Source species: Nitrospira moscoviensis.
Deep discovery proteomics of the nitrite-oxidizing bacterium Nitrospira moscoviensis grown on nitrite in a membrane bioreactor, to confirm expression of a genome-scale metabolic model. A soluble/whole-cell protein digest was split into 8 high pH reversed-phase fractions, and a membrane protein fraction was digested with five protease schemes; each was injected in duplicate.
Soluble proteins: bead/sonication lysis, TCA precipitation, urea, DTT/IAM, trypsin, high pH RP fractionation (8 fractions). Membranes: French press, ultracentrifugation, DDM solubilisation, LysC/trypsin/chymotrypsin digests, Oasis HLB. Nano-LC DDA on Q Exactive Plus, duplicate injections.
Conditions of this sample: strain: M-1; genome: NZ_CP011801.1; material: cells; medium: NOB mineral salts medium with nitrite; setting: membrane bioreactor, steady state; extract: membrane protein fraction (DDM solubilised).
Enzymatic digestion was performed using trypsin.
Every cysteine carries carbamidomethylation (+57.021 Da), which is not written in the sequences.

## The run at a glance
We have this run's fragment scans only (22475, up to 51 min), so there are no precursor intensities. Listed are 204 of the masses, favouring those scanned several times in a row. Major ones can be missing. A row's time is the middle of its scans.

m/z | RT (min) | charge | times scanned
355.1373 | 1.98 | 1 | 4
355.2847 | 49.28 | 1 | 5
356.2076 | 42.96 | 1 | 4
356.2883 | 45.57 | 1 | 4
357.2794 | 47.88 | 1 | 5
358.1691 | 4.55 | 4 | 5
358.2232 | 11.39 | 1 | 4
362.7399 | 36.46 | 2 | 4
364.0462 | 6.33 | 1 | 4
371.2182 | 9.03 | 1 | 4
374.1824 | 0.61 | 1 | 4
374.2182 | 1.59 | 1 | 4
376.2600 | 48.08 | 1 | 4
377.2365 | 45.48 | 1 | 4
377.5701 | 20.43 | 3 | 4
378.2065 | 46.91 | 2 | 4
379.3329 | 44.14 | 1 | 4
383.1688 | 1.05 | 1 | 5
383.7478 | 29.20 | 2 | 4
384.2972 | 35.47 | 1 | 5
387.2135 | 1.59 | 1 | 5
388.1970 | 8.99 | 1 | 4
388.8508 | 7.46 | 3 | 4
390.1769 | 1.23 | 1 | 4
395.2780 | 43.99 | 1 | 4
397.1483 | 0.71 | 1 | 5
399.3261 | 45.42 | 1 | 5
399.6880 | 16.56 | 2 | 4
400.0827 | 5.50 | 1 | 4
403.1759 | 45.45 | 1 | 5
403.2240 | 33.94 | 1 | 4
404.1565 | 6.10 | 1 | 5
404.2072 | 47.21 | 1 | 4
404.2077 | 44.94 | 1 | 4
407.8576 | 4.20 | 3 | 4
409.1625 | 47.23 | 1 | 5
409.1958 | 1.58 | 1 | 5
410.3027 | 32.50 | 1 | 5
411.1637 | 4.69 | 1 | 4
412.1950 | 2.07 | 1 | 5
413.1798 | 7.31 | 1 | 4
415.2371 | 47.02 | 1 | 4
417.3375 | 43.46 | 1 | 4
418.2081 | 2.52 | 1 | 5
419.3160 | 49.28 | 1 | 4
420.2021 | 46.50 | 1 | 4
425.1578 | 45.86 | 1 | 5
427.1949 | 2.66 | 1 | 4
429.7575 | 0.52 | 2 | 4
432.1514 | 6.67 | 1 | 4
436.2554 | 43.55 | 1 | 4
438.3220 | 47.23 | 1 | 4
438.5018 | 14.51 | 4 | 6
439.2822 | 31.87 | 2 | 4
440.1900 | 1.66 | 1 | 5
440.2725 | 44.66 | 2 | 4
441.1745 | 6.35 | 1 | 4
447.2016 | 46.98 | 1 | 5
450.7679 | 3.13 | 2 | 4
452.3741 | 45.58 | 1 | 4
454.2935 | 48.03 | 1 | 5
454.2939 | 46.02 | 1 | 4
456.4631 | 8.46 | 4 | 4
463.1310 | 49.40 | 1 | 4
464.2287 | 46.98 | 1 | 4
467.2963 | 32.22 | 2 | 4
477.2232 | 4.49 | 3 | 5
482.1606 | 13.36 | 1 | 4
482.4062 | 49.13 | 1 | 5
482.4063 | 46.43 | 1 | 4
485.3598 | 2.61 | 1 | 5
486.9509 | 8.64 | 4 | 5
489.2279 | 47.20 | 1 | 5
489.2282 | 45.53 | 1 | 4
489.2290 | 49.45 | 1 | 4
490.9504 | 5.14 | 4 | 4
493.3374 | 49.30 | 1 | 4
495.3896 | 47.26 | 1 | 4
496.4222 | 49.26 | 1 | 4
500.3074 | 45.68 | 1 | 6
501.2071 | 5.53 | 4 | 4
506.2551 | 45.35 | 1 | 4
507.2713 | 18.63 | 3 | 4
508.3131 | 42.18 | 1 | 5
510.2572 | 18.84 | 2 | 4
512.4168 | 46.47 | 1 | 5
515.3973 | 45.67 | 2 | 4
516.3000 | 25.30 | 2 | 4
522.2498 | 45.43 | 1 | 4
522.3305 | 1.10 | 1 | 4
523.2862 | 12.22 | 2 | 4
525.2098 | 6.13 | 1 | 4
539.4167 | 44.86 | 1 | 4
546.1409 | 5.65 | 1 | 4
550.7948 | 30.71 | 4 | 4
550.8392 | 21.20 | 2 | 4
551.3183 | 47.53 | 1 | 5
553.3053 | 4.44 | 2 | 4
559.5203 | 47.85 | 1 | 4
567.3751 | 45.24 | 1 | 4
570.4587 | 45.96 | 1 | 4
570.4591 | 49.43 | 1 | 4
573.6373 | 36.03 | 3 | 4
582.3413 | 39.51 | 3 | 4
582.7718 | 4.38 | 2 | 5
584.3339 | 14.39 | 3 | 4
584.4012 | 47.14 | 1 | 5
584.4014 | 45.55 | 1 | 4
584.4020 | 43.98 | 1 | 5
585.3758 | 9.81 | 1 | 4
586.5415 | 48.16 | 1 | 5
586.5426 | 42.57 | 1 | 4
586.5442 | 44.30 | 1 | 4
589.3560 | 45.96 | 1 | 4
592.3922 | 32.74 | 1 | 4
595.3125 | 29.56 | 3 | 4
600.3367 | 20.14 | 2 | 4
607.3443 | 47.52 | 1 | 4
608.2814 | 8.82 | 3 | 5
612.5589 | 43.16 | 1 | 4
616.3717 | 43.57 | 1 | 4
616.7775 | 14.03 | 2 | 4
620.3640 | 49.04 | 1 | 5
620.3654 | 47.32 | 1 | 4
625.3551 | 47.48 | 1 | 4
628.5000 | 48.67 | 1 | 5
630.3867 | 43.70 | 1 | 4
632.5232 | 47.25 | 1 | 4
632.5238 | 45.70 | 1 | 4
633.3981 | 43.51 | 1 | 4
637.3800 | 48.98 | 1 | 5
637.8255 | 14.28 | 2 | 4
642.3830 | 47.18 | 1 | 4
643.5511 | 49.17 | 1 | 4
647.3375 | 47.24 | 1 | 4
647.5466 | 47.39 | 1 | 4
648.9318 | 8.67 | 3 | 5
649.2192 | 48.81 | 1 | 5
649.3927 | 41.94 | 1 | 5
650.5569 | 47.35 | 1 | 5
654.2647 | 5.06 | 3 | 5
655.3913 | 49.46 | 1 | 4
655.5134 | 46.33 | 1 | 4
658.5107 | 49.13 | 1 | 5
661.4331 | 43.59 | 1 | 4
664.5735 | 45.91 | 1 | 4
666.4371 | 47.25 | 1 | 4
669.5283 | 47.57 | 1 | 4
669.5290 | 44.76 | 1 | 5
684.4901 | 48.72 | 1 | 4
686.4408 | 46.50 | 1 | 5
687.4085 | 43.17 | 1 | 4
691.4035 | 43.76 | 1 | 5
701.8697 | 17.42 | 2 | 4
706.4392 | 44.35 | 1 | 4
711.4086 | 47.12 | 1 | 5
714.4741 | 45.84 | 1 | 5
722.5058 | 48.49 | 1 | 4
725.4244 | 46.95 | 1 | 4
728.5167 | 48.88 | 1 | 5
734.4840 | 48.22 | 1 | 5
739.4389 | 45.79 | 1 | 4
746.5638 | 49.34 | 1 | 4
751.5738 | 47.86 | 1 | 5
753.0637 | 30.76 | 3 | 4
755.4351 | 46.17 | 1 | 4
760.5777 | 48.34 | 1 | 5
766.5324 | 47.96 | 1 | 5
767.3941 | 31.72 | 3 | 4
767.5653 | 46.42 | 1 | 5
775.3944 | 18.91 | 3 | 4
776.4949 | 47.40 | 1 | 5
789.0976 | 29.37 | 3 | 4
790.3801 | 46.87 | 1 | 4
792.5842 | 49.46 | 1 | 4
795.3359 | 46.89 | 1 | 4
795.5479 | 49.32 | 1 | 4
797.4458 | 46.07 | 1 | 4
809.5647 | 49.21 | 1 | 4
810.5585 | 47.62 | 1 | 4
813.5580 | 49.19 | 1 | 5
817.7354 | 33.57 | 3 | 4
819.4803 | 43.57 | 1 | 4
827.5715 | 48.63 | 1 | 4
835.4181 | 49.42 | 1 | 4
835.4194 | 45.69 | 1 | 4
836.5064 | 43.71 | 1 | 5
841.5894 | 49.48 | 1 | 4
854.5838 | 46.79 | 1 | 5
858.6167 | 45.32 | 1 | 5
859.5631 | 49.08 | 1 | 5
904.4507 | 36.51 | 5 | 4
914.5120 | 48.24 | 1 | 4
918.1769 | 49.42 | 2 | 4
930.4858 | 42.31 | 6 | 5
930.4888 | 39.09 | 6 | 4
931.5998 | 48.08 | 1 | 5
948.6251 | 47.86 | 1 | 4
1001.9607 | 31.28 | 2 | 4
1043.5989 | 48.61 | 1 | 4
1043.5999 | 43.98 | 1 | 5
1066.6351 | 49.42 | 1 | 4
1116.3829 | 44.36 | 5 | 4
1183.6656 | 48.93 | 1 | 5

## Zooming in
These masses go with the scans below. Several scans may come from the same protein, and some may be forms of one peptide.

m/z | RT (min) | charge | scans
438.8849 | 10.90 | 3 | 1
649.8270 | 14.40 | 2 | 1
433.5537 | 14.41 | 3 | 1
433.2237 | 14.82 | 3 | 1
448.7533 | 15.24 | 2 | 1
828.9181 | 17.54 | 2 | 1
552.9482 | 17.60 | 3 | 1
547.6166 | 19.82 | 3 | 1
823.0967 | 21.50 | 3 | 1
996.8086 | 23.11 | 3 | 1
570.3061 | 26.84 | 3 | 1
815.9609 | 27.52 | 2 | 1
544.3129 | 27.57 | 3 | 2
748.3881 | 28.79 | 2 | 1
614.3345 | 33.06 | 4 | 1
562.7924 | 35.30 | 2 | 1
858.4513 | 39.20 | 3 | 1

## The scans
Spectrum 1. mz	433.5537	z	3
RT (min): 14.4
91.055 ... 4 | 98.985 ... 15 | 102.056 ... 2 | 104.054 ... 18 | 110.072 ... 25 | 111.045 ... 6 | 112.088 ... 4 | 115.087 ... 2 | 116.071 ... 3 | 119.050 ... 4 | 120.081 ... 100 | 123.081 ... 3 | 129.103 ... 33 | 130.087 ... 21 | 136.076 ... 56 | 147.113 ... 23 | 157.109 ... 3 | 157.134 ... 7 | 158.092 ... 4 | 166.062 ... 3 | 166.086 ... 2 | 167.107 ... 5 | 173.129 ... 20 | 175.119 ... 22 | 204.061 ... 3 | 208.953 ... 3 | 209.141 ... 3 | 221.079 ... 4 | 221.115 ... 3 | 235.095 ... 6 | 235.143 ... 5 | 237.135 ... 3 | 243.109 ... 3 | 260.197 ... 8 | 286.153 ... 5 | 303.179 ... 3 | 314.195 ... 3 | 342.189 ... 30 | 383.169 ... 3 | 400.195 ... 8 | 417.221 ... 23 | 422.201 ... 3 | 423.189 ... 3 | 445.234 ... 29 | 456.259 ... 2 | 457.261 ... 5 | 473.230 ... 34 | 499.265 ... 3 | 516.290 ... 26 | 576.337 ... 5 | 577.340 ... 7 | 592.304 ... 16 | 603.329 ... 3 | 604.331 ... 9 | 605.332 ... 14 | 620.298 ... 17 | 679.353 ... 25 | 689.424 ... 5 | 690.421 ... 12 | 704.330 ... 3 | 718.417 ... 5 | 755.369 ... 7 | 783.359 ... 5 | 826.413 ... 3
Peptide call: RANMFYVNQR 99%
Source protein: Small ribosomal subunit protein uS2 (rpsB, A0A0K2GB56)
Annotation:
* 104.05 = immonium M
* 112.09 = immonium R-NH3
* 120.08 = immonium F
* 136.08 = immonium Y
* 157.11 = y1-H2O
* 158.09 = y1-NH3
* 175.12 = y1
* 243.11 = internal NQ
* 286.15 = y2-NH3
* 303.18 = y2
* 314.20 = a3
* 342.19 = b3
* 400.20 = y3-NH3
* 417.22 = y3
* 445.23 = a4
* 473.23 = b4
* 499.27 = y4-NH3
* 516.29 = y4
* 592.30 = a5
* 620.30 = b5
* 679.35 = y5
* 755.37 = a6
* 783.36 = b6

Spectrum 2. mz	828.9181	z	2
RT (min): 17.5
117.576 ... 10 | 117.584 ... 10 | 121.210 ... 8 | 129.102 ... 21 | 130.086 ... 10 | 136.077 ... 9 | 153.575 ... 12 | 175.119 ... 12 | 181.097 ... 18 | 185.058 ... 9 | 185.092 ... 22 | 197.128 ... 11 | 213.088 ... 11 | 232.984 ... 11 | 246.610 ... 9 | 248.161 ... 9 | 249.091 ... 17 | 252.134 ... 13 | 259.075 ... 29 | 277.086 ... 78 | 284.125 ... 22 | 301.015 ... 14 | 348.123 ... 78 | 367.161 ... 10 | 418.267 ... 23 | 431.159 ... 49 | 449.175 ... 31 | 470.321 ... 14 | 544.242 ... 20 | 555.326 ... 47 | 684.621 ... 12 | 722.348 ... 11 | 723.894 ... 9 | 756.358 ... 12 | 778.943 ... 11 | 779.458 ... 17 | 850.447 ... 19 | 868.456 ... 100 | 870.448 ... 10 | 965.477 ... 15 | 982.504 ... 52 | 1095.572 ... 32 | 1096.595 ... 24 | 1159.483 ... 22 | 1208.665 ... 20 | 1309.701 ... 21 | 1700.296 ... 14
Peptide call: M(ox)EATLLNPSEHGLTK 99%
Source protein: Small ribosomal subunit protein uS2 (rpsB, A0A0K2GB56)
Annotation:
* 129.10 = y1-H2O
* 130.09 = y1-NH3
* 185.09 = internal PS
* 213.09 = b2-CH4SO
* 248.16 = y2
* 249.09 = a2
* 259.08 = b2-H2O
* 277.09 = b2
* 284.13 = b3-CH4SO
* 348.12 = b3
* 418.27 = y4
* 431.16 = b4-H2O
* 449.18 = b4
* 544.24 = b5-H2O
* 555.33 = y5
* 850.45 = y8-H2O
* 868.46 = y8
* 965.48 = y9-NH3
* 982.50 = y9
* 1095.57 = y10
* 1208.67 = y11
* 1309.70 = y12

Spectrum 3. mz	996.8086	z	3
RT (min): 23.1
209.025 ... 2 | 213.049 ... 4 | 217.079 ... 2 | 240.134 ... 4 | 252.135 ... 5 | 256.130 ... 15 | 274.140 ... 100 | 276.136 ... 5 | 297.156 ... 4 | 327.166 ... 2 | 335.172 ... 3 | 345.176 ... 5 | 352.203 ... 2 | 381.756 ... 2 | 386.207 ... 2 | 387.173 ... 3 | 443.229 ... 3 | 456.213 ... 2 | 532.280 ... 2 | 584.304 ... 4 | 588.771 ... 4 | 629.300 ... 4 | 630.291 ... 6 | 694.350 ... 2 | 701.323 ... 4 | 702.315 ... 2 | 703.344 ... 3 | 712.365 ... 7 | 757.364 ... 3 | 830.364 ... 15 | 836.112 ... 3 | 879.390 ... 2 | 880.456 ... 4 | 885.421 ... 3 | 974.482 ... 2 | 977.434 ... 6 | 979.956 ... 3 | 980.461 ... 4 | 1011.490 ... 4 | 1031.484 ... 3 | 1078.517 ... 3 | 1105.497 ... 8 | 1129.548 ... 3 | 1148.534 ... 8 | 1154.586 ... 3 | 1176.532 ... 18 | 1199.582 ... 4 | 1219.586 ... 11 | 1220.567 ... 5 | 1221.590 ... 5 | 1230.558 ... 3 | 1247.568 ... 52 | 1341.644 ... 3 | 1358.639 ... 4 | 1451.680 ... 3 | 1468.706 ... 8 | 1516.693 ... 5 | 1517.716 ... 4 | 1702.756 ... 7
Peptide call: SQREEAEFQAAPTAGEKQPAMSLEGAPAS 90%
Source protein: Small ribosomal subunit protein uS2 (rpsB, A0A0K2GB56)
Annotation:
* 240.13 = internal AAP
* 256.13 = y3-H2O
* 274.14 = y3
* 276.14 = internal FQ
* 297.16 = internal QPA
* 327.17 = y4-H2O
* 345.18 = y4
* 386.21 = internal EKQ
* 387.17 = internal PAMS
* 443.23 = internal GEKQ
* 456.21 = internal PTAGE
* 584.30 = internal PTAGEK
* 588.77 = b10^2
* 629.30 = internal PAMSLE
* 630.29 = b5
* 701.32 = b6
* 830.36 = b7
* 977.43 = b8
* 979.96 = b18^2
* 980.46 = b18^2 iso1
* 1105.50 = b9
* 1129.55 = b21^2
* 1148.53 = a10
* 1176.53 = b10
* 1220.57 = b23-H2O^2
* 1230.56 = b11-NH3
* 1247.57 = b11
* 1516.69 = b14
* 1702.76 = b16

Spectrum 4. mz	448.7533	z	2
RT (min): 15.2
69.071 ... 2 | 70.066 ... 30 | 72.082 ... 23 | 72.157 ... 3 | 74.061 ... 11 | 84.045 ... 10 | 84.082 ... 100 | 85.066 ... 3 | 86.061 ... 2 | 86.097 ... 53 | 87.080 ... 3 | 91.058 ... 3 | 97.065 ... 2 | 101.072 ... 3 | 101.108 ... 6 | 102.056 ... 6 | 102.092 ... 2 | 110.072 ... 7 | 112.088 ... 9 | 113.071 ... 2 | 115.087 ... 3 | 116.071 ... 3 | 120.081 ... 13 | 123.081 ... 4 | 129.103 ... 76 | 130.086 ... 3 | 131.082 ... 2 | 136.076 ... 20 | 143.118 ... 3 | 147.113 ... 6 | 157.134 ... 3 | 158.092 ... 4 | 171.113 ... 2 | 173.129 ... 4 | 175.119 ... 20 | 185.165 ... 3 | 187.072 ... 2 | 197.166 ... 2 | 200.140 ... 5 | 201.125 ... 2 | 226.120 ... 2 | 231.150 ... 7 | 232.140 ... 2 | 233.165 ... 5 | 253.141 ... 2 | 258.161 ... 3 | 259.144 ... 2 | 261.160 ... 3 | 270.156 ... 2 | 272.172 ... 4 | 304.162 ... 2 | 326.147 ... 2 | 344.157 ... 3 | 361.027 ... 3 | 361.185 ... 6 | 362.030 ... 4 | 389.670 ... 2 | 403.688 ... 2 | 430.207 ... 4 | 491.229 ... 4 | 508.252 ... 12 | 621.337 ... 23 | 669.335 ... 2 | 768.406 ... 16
Peptide call: KFLFGER 99%
Source protein: Small ribosomal subunit protein uS2 (rpsB, A0A0K2GB56)
Annotation:
* 84.05 = immonium E-H2O
* 84.08 = immonium K-NH3
* 86.10 = immonium L/I
* 101.11 = a1
* 102.06 = immonium E
* 112.09 = immonium R-NH3
* 120.08 = immonium F
* 158.09 = y1-NH3
* 175.12 = y1
* 258.16 = b2-H2O
* 259.14 = b2-NH3
* 304.16 = y2
* 344.16 = y3-NH3
* 361.19 = y3
* 491.23 = y4-NH3
* 508.25 = y4
* 621.34 = y5
* 768.41 = y6

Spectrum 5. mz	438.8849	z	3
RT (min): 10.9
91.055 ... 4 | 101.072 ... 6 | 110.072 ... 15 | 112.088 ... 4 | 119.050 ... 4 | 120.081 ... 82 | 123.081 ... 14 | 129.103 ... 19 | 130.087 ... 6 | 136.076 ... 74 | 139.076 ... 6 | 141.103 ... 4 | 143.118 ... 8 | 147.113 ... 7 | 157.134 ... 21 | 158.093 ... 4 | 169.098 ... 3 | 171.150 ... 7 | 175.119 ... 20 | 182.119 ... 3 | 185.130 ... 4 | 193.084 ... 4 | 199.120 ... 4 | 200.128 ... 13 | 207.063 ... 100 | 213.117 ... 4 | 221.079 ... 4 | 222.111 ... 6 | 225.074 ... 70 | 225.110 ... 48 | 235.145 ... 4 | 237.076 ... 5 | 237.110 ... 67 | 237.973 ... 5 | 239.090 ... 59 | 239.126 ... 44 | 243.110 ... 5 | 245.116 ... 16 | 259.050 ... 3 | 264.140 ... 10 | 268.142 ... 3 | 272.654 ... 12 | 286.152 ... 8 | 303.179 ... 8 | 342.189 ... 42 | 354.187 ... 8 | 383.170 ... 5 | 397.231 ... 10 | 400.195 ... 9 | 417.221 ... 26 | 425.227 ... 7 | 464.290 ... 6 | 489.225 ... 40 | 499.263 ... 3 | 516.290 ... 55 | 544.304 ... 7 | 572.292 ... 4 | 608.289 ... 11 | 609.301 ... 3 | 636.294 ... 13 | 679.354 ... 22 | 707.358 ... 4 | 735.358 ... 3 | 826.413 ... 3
Against scan 1, the neutral mass is about 15.99 Da heavier. Shared peaks include scan 1's b3, y1, y2, y3, y4 and y5. Shifted by that mass: scan 1's b4 to 489.23, b5 to 636.29.
Peptide call: RANM(ox)FYVNQR 99%
Source protein: Small ribosomal subunit protein uS2 (rpsB, A0A0K2GB56)
Annotation:
* 101.07 = immonium Q
* 112.09 = immonium R-NH3
* 120.08 = immonium F
* 136.08 = immonium Y
* 158.09 = y1-NH3
* 175.12 = y1
* 245.12 = b4^2
* 286.15 = y2-NH3
* 303.18 = y2
* 342.19 = b3
* 400.20 = y3-NH3
* 417.22 = y3
* 425.23 = b4-CH4SO
* 489.23 = b4
* 499.26 = y4-NH3
* 516.29 = y4
* 572.29 = b5-CH4SO
* 636.29 = b5
* 679.35 = y5
* 735.36 = b6-CH4SO

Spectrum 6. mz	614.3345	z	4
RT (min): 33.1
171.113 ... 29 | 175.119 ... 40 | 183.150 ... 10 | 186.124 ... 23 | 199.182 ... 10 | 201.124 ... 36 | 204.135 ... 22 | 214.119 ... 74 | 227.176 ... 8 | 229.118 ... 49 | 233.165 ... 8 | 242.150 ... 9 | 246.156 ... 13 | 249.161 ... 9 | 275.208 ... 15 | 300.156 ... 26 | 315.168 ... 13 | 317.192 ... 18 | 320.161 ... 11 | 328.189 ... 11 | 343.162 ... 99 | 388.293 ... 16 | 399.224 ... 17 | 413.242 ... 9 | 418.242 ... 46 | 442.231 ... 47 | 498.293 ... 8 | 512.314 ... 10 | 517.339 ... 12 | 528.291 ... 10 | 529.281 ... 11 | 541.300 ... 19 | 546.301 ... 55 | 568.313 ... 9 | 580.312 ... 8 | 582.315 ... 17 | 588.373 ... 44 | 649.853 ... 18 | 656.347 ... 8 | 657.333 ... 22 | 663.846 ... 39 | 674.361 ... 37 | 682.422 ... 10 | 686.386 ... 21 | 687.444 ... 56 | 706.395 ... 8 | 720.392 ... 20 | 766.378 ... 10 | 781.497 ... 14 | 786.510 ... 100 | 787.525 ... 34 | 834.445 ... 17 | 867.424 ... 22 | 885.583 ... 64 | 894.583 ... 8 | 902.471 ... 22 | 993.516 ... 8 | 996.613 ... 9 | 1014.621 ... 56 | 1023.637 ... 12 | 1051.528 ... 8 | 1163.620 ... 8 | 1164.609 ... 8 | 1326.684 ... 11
Peptide call: KFLFGERN(deam)GIYIIDLQQTAAR 90%
Source protein: Small ribosomal subunit protein uS2 (rpsB, A0A0K2GB56)
Annotation:
* 175.12 = y1
* 186.12 = b3-H2O^2
* 246.16 = y2
* 317.19 = y3
* 418.24 = y4
* 528.29 = y5-H2O
* 546.30 = y5
* 582.32 = b10^2
* 656.35 = y6-H2O
* 657.33 = y6-NH3
* 663.85 = b11^2
* 674.36 = y6
* 720.39 = b12^2
* 834.45 = b14^2
* 902.47 = y8
* 993.52 = b8
* 1163.62 = b10
* 1326.68 = b11

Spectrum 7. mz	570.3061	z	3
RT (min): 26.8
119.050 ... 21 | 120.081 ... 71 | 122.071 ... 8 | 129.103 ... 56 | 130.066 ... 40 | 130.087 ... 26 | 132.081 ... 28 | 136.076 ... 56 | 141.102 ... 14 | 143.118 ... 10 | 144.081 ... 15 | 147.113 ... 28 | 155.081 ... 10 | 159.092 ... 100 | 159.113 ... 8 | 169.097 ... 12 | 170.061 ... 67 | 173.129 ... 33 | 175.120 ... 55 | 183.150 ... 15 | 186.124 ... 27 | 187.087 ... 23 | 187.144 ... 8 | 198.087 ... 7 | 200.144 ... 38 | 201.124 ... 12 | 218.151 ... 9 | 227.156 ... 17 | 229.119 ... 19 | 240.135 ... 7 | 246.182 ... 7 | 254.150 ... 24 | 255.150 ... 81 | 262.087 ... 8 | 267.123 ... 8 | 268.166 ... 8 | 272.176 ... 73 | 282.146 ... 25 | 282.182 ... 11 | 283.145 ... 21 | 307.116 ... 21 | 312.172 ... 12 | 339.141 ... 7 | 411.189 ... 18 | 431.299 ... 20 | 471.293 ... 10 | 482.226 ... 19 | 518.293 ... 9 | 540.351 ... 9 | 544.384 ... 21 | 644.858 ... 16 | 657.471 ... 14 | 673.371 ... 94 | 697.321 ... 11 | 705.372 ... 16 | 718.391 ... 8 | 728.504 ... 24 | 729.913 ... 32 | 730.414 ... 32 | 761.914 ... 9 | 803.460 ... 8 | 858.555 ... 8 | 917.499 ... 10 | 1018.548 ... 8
Peptide call: WLGGM(ox)LTNFQTIRR 90%
Source protein: Small ribosomal subunit protein uS2 (rpsB, A0A0K2GB56)
Annotation:
* 120.08 = immonium F
* 159.09 = immonium W
* 175.12 = y1
* 262.09 = internal GGM(ox)
* 272.18 = a2
* 518.29 = y8^2
* 673.37 = y12-CH4SO^2
* 705.37 = y12^2
* 729.91 = y13-CH4SO^2
* 730.41 = y13-CH4SO^2 iso1
* 761.91 = y13^2
* 803.46 = y6-NH3
* 917.50 = y7-NH3
* 1018.55 = y8-NH3

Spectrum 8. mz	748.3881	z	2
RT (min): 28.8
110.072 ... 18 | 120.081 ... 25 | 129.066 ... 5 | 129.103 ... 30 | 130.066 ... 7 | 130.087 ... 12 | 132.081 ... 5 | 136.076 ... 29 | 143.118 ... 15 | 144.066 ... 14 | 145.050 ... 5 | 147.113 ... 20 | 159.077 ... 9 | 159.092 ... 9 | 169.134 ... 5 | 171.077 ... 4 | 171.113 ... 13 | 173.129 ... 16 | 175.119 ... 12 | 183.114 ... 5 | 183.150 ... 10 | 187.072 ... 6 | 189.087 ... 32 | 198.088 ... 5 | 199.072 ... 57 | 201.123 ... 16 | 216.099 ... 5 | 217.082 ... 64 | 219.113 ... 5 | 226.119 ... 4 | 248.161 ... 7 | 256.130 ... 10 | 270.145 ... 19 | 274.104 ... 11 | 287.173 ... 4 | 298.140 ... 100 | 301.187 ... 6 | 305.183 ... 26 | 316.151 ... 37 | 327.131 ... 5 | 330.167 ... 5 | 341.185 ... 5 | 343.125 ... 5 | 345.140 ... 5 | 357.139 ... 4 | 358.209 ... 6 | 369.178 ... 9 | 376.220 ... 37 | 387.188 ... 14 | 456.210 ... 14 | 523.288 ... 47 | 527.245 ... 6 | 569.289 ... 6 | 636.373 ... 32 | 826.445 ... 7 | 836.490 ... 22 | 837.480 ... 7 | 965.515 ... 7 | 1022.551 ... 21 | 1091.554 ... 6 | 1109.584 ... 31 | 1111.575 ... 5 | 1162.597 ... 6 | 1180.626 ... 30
Peptide call: DTVASGESILFAGTK 99%
Source protein: Small ribosomal subunit protein uS2 (rpsB, A0A0K2GB56)
Annotation:
* 120.08 = immonium F
* 129.07 = internal AG
* 129.10 = y1-H2O
* 130.09 = y1-NH3
* 143.12 = internal VA-CO
* 147.11 = y1
* 159.08 = internal AS
* 171.11 = internal VA
* 173.13 = internal TV-CO
* 183.11 = internal TV-H2O
* 187.07 = internal GE
* 189.09 = a2
* 198.09 = internal ASG-H2O
* 199.07 = b2-H2O
* 201.12 = internal TV
* 216.10 = internal ASG
* 217.08 = b2
* 219.11 = internal FA
* 248.16 = y2
* 274.10 = internal SGE
* 287.17 = y3-H2O
* 298.14 = b3-H2O
* 305.18 = y3
* 316.15 = b3
* 330.17 = internal ESI
* 345.14 = internal ASGE
* 358.21 = y4-H2O
* 369.18 = b4-H2O
* 376.22 = y4
* 387.19 = b4
* 456.21 = b5-H2O
* 523.29 = y5
* 636.37 = y6
* 836.49 = y8
* 1022.55 = y10
* 1109.58 = y11
* 1180.63 = y12

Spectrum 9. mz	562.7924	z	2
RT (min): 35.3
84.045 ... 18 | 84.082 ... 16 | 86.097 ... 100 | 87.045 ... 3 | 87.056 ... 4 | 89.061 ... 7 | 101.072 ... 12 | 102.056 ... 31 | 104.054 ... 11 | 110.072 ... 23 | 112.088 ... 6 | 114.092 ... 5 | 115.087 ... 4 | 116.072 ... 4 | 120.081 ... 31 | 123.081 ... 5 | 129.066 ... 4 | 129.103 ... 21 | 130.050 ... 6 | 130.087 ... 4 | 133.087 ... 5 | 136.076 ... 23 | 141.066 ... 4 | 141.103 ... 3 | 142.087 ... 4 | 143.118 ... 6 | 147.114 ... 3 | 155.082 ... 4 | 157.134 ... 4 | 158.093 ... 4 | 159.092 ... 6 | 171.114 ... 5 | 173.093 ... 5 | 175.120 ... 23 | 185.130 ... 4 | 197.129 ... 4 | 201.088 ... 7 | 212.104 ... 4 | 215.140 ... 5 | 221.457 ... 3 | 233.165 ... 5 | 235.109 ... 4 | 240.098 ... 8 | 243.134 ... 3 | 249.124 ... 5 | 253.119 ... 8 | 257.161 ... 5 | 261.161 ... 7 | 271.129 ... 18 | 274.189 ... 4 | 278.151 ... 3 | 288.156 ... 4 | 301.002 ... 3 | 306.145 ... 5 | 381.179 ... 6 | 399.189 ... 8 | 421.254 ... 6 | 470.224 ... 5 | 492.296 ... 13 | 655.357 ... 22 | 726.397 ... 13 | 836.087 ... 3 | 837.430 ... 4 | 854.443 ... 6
Peptide call: (fo)-LEQAYAFVR 85%
Source protein: Small ribosomal subunit protein uS2 (rpsB, A0A0K2GB56)
Annotation:
* 84.05 = immonium E-H2O
* 86.10 = immonium L/I
* 101.07 = immonium Q
* 102.06 = immonium E
* 112.09 = immonium R-NH3
* 114.09 = a1
* 120.08 = immonium F
* 136.08 = immonium Y
* 142.09 = b1
* 158.09 = y1-NH3
* 175.12 = y1
* 235.11 = internal AY
* 243.13 = a2
* 253.12 = b2-H2O
* 257.16 = y2-NH3
* 271.13 = b2
* 274.19 = y2
* 306.15 = internal AYA
* 381.18 = b3-H2O
* 399.19 = b3
* 421.25 = y3
* 470.22 = b4
* 492.30 = y4
* 655.36 = y5
* 726.40 = y6
* 837.43 = y7-NH3
* 854.44 = y7

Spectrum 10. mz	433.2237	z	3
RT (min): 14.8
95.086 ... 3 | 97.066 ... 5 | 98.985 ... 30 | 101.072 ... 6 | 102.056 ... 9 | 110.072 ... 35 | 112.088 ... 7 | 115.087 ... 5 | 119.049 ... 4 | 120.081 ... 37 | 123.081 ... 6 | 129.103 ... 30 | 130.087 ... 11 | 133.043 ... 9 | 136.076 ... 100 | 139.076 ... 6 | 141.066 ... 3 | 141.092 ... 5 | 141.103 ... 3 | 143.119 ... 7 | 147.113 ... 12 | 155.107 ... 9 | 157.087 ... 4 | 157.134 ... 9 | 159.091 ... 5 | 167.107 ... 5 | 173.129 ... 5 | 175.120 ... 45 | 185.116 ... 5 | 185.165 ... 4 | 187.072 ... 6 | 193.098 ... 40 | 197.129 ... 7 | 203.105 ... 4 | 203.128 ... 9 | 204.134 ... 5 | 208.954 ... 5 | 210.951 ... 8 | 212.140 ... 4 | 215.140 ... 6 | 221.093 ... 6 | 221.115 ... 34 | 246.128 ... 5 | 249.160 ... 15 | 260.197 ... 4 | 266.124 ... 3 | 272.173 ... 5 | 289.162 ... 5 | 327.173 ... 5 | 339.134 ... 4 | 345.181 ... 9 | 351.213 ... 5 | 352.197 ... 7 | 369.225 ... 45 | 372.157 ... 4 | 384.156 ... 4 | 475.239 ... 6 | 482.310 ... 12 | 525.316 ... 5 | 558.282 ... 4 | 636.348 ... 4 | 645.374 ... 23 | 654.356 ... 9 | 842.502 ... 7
Peptide call: IADACIEGAHLK 90%
Source protein: Small ribosomal subunit protein uS2 (rpsB, A0A0K2GB56)
Annotation:
* 102.06 = immonium E
* 110.07 = immonium H
* 129.10 = y1-H2O
* 130.09 = y1-NH3
* 133.04 = immonium C(cam)
* 147.11 = y1
* 157.13 = a2
* 260.20 = y2
* 525.32 = y5
* 636.35 = y6-H2O
* 654.36 = y6

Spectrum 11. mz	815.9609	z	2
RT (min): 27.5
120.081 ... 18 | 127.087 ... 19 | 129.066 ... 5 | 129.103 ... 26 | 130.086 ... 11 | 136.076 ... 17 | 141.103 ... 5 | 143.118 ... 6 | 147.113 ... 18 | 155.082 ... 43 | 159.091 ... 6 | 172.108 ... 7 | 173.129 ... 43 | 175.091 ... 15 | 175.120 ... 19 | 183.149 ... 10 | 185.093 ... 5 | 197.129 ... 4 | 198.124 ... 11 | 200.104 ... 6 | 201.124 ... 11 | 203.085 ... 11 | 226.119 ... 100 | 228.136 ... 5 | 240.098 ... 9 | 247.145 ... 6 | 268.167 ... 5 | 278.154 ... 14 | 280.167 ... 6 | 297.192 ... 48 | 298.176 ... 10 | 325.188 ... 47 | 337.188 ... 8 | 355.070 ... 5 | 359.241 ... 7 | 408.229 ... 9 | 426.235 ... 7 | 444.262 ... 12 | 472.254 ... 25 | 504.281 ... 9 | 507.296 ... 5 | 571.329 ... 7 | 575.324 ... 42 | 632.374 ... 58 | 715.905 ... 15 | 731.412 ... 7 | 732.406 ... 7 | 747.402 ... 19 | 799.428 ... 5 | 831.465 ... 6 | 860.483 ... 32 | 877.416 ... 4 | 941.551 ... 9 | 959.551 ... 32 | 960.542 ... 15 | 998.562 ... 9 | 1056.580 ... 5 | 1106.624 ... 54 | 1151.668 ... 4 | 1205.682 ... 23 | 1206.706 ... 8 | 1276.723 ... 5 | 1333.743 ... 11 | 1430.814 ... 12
Peptide call: SLPGAVFVLDTRVEK 99%
Source protein: Small ribosomal subunit protein uS2 (rpsB, A0A0K2GB56)
Annotation:
* 120.08 = immonium F
* 129.10 = y1-H2O
* 130.09 = y1-NH3
* 147.11 = y1
* 173.13 = a2
* 201.12 = b2
* 226.12 = internal PGA
* 228.14 = internal GAV
* 268.17 = internal LPG
* 280.17 = b3-H2O
* 298.18 = b3
* 325.19 = internal PGAV
* 337.19 = b4-H2O
* 408.23 = b5-H2O
* 426.24 = b5
* 472.25 = internal DTRV
* 507.30 = b6-H2O
* 632.37 = y5
* 715.91 = y13^2
* 747.40 = y6
* 860.48 = y7
* 941.55 = y8-H2O
* 959.55 = y8
* 1106.62 = y9
* 1205.68 = y10
* 1276.72 = y11
* 1333.74 = y12
* 1430.81 = y13

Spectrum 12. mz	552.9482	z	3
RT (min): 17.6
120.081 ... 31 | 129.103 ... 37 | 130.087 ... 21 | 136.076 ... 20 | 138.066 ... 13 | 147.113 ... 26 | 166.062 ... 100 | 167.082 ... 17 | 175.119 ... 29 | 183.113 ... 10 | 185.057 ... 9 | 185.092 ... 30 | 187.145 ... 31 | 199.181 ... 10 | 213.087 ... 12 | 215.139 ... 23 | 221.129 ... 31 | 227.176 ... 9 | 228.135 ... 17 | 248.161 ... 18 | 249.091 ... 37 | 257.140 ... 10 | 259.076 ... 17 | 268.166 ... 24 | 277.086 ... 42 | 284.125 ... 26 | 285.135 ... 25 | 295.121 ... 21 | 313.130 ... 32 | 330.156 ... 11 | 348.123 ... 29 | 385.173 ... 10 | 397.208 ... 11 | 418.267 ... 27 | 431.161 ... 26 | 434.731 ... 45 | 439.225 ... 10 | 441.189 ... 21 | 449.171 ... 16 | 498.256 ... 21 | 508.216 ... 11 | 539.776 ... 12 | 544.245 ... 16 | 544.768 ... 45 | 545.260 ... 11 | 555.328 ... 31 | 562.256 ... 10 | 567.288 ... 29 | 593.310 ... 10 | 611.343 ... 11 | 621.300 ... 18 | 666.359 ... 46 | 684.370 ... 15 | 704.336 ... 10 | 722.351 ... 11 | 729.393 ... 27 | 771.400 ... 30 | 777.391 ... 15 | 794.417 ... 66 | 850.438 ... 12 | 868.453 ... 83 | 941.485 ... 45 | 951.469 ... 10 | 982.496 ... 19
The same neutral mass as scan 2, in a different charge state and at about the same time. Shared peaks include scan 2's b2, b3, b4, y2, y4, y5, y8 and y9.
Peptide call: M(ox)EATLLNPSEHGLTK 99%
Source protein: Small ribosomal subunit protein uS2 (rpsB, A0A0K2GB56)
Annotation:
* 129.10 = y1-H2O
* 130.09 = y1-NH3
* 147.11 = y1
* 213.09 = b2-CH4SO
* 248.16 = y2
* 249.09 = a2
* 259.08 = b2-H2O
* 277.09 = b2
* 284.13 = b3-CH4SO
* 348.12 = b3
* 385.17 = b4-CH4SO
* 418.27 = y4
* 431.16 = b4-H2O
* 434.73 = y8^2
* 449.17 = b4
* 498.26 = b5-CH4SO
* 508.22 = internal PSEHG
* 539.78 = y10-NH3^2
* 544.25 = b5-H2O
* 555.33 = y5
* 562.26 = b5
* 611.34 = b6-CH4SO
* 621.30 = internal PSEHGL
* 666.36 = y6-H2O
* 684.37 = y6
* 771.40 = y7
* 850.44 = y8-H2O
* 868.45 = y8
* 982.50 = y9

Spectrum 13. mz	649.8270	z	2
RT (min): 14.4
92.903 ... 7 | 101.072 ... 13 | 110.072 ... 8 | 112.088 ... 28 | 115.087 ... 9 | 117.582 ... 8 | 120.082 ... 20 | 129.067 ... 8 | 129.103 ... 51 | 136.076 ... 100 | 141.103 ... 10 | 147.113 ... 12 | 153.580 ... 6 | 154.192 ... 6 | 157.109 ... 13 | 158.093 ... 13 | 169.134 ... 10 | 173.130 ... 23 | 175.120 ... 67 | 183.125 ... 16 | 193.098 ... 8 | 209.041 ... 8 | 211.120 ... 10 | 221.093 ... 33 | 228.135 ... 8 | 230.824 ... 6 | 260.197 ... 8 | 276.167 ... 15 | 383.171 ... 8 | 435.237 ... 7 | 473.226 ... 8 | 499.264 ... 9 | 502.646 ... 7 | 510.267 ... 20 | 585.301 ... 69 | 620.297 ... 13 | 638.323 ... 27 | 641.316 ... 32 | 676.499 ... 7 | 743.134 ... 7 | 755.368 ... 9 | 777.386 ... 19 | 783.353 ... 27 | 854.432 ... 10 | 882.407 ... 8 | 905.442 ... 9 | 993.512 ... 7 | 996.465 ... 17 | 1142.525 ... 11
Same neutral mass as scan 1, in a different charge state and at about the same time. The peaks in common include scan 1's b4, b5, b6 and y1.
Peptide call: RANMFYVNQR 99%
Source protein: Small ribosomal subunit protein uS2 (rpsB, A0A0K2GB56)
Annotation:
* 101.07 = immonium Q
* 112.09 = immonium R-NH3
* 120.08 = immonium F
* 136.08 = immonium Y
* 157.11 = y1-H2O
* 158.09 = y1-NH3
* 175.12 = y1
* 211.12 = b2-NH3
* 383.17 = b6-H2O^2
* 473.23 = b4
* 499.26 = y4-NH3
* 620.30 = b5
* 641.32 = precursor-NH3^2
* 783.35 = b6
* 854.43 = a7
* 882.41 = b7
* 996.47 = b8
* 1142.53 = y9

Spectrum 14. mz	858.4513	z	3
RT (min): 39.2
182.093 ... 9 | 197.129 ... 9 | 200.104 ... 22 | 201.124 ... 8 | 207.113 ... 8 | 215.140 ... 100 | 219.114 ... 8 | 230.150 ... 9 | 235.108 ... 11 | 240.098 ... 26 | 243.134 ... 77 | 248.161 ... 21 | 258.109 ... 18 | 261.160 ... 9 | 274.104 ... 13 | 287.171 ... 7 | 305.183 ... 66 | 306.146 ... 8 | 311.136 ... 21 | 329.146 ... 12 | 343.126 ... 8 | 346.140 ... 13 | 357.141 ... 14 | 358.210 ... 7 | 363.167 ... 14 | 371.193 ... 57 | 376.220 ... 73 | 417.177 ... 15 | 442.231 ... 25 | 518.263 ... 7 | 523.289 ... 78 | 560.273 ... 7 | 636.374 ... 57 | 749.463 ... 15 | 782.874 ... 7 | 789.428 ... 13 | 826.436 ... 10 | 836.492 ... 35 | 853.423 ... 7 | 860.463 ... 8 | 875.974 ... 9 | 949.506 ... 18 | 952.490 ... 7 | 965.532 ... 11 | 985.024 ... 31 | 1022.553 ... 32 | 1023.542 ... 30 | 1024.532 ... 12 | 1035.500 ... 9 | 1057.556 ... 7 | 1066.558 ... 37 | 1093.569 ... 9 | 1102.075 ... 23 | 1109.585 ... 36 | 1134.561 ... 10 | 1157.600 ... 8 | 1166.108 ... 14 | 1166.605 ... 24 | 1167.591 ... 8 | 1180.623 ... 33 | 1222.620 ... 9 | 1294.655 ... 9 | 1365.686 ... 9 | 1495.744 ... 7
Against scan 8, this peptide measures about 1077.57 Da heavier. Recurring here: scan 8's y3, y4, y5, y6, y8, y10, y11 and y12. Moved by the same mass: that scan's b2 to 1294.66 (b11 here).
Peptide call: LEQAYAFVRDTVASGESILFAGTK 99%
Source protein: Small ribosomal subunit protein uS2 (rpsB, A0A0K2GB56)
Annotation:
* 200.10 = internal QA
* 201.12 = internal TV
* 207.11 = internal AY-CO
* 215.14 = a2
* 219.11 = internal AF
* 230.15 = y2-H2O
* 235.11 = internal AY
* 240.10 = internal EQ-H2O
* 243.13 = b2
* 248.16 = y2
* 258.11 = internal EQ
* 261.16 = internal LF
* 274.10 = internal SGE
* 287.17 = y3-H2O
* 305.18 = y3
* 306.15 = internal AYA
* 311.14 = internal EQA-H2O
* 329.15 = internal EQA
* 358.21 = y4-H2O
* 363.17 = internal QAY
* 371.19 = b3
* 376.22 = y4
* 442.23 = b4
* 523.29 = y5
* 636.37 = y6
* 749.46 = y7
* 826.44 = y16^2
* 836.49 = y8
* 875.97 = y17^2
* 949.51 = y18^2
* 965.53 = y9
* 985.02 = y19^2
* 1022.55 = y10
* 1057.56 = y20-H2O^2
* 1066.56 = y20^2
* 1093.57 = y21-NH3^2
* 1102.08 = y21^2
* 1109.59 = y11
* 1157.60 = y22-NH3^2
* 1166.11 = y22^2
* 1166.61 = y22^2 iso1
* 1180.62 = y12
* 1294.66 = b11

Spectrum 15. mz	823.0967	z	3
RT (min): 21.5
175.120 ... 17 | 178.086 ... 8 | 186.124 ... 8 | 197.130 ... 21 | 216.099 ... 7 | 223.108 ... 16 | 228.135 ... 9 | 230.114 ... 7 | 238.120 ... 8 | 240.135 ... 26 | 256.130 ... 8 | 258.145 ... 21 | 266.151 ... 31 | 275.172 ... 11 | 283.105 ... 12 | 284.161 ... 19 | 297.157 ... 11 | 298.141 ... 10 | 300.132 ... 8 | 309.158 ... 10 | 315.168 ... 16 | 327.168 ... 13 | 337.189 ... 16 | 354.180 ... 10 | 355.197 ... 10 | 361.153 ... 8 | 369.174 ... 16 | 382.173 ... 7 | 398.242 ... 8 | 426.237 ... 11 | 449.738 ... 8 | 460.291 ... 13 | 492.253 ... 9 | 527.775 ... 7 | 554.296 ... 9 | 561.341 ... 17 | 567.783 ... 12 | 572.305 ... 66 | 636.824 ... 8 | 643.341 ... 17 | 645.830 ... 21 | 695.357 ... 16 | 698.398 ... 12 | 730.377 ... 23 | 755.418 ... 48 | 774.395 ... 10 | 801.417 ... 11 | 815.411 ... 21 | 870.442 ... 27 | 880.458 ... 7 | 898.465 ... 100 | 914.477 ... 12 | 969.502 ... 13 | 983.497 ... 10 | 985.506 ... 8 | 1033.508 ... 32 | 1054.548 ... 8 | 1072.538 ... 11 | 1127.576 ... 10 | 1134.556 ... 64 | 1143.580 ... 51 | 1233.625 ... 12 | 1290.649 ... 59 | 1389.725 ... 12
Peptide call: no reliable match

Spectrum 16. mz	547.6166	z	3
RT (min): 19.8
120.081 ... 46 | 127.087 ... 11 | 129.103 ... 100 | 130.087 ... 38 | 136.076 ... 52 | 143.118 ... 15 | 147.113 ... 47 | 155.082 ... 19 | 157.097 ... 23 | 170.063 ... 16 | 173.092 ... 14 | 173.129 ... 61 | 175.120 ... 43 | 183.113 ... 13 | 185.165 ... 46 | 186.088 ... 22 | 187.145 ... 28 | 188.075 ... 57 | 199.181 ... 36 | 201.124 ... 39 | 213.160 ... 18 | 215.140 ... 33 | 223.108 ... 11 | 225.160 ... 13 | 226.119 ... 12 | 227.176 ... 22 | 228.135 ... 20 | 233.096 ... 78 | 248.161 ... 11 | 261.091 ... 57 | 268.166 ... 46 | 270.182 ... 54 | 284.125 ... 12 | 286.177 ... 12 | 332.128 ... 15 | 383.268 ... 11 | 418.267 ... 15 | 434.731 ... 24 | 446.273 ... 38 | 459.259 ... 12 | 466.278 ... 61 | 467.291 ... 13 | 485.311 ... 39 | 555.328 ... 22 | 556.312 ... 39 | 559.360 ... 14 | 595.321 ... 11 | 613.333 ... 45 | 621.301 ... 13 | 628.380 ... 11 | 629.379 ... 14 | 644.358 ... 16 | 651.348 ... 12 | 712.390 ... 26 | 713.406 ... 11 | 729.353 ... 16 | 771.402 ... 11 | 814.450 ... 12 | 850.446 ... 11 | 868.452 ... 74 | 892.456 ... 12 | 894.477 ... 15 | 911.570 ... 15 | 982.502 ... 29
Against scan 2, the neutral mass is about 15.99 Da lighter. Shared peaks include that scan's y2, y4, y5, y8 and y9. Moved by the same mass: that scan's b2 to 261.09, b3 to 332.13.
Peptide call: MEATLLNPSEHGLTK 99%
Source protein: Small ribosomal subunit protein uS2 (rpsB, A0A0K2GB56)
Annotation:
* 129.10 = y1-H2O
* 130.09 = y1-NH3
* 147.11 = y1
* 201.12 = y4-NH3^2
* 233.10 = a2
* 248.16 = y2
* 261.09 = b2
* 268.17 = internal ATL-H2O
* 286.18 = internal ATL
* 332.13 = b3
* 418.27 = y4
* 434.73 = y8^2
* 555.33 = y5
* 621.30 = internal PSEHGL
* 771.40 = y7
* 850.45 = y8-H2O
* 868.45 = y8
* 982.50 = y9

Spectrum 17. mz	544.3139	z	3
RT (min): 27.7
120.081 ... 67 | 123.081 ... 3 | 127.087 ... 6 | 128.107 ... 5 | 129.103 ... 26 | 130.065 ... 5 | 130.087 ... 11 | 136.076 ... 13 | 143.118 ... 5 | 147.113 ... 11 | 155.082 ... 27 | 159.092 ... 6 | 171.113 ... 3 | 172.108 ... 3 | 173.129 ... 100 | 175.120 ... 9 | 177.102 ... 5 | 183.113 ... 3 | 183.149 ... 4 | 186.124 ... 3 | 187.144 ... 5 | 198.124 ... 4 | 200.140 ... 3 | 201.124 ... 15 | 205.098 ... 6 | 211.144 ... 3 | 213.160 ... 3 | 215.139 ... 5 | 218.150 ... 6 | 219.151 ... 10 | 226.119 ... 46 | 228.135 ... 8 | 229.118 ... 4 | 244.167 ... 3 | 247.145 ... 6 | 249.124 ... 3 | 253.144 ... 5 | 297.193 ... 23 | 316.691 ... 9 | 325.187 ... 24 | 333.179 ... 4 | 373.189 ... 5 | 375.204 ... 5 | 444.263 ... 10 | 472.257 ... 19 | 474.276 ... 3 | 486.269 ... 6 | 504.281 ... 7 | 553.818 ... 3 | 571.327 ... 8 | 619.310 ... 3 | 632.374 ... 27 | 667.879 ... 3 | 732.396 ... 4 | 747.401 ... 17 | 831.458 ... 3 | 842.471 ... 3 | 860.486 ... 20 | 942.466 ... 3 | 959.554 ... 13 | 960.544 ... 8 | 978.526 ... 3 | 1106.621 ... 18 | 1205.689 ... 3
Same neutral mass as scan 11, in a different charge state and at about the same time. The peaks in common include scan 11's b2, y1, y5, y6, y7, y8, y9 and y10.
Peptide call: SLPGAVFVLDTRVEK 99%
Source protein: Small ribosomal subunit protein uS2 (rpsB, A0A0K2GB56)
Annotation:
* 120.08 = immonium F
* 127.09 = internal PG-CO
* 129.10 = y1-H2O
* 130.09 = y1-NH3
* 143.12 = internal AV-CO
* 147.11 = y1
* 155.08 = internal PG
* 171.11 = internal AV
* 173.13 = a2
* 183.11 = b2-H2O
* 183.15 = internal LP-CO
* 201.12 = b2
* 211.14 = internal LP
* 213.16 = internal VL
* 219.15 = internal VF-CO
* 226.12 = internal PGA
* 228.14 = internal GAV
* 229.12 = internal LD
* 247.15 = internal VF
* 316.69 = y5^2
* 325.19 = internal PGAV
* 375.20 = internal GAVF
* 472.26 = internal PGAVF
* 486.27 = internal LDTR
* 553.82 = y9^2
* 571.33 = internal PGAVFV
* 632.37 = y5
* 747.40 = y6
* 842.47 = y7-H2O
* 860.49 = y7
* 959.55 = y8
* 1106.62 = y9
* 1205.69 = y10

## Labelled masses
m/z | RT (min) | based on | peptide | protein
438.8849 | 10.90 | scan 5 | RANM(ox)FYVNQR | rpsB
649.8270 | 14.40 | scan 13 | RANMFYVNQR | rpsB
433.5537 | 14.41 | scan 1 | RANMFYVNQR | rpsB
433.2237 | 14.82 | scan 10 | IADACIEGAHLK | rpsB
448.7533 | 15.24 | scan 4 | KFLFGER | rpsB
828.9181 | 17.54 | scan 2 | M(ox)EATLLNPSEHGLTK | rpsB
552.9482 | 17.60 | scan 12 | M(ox)EATLLNPSEHGLTK | rpsB
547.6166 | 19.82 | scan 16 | MEATLLNPSEHGLTK | rpsB
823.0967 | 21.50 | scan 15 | unknown | -
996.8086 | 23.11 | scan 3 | SQREEAEFQAAPTAGEKQPAMSLEGAPAS | rpsB
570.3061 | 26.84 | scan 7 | WLGGM(ox)LTNFQTIRR | rpsB
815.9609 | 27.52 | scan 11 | SLPGAVFVLDTRVEK | rpsB
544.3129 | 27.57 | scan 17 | SLPGAVFVLDTRVEK | rpsB
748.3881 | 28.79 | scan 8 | DTVASGESILFAGTK | rpsB
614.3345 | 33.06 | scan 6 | KFLFGERN(deam)GIYIIDLQQTAAR | rpsB
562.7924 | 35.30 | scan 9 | (fo)-LEQAYAFVR | rpsB
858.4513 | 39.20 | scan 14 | LEQAYAFVRDTVASGESILFAGTK | rpsB

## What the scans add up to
- Scans 1, 2, 3, 4, 5, 6, 7, 8, 9, 10, 11, 12, 13, 14, 16 and 17: 11 peptides of Small ribosomal subunit protein uS2 (rpsB, A0A0K2GB56). These scans cover residues 29-73, 86-109, 117-131, 156-170 and 217-257 of its 257 residues.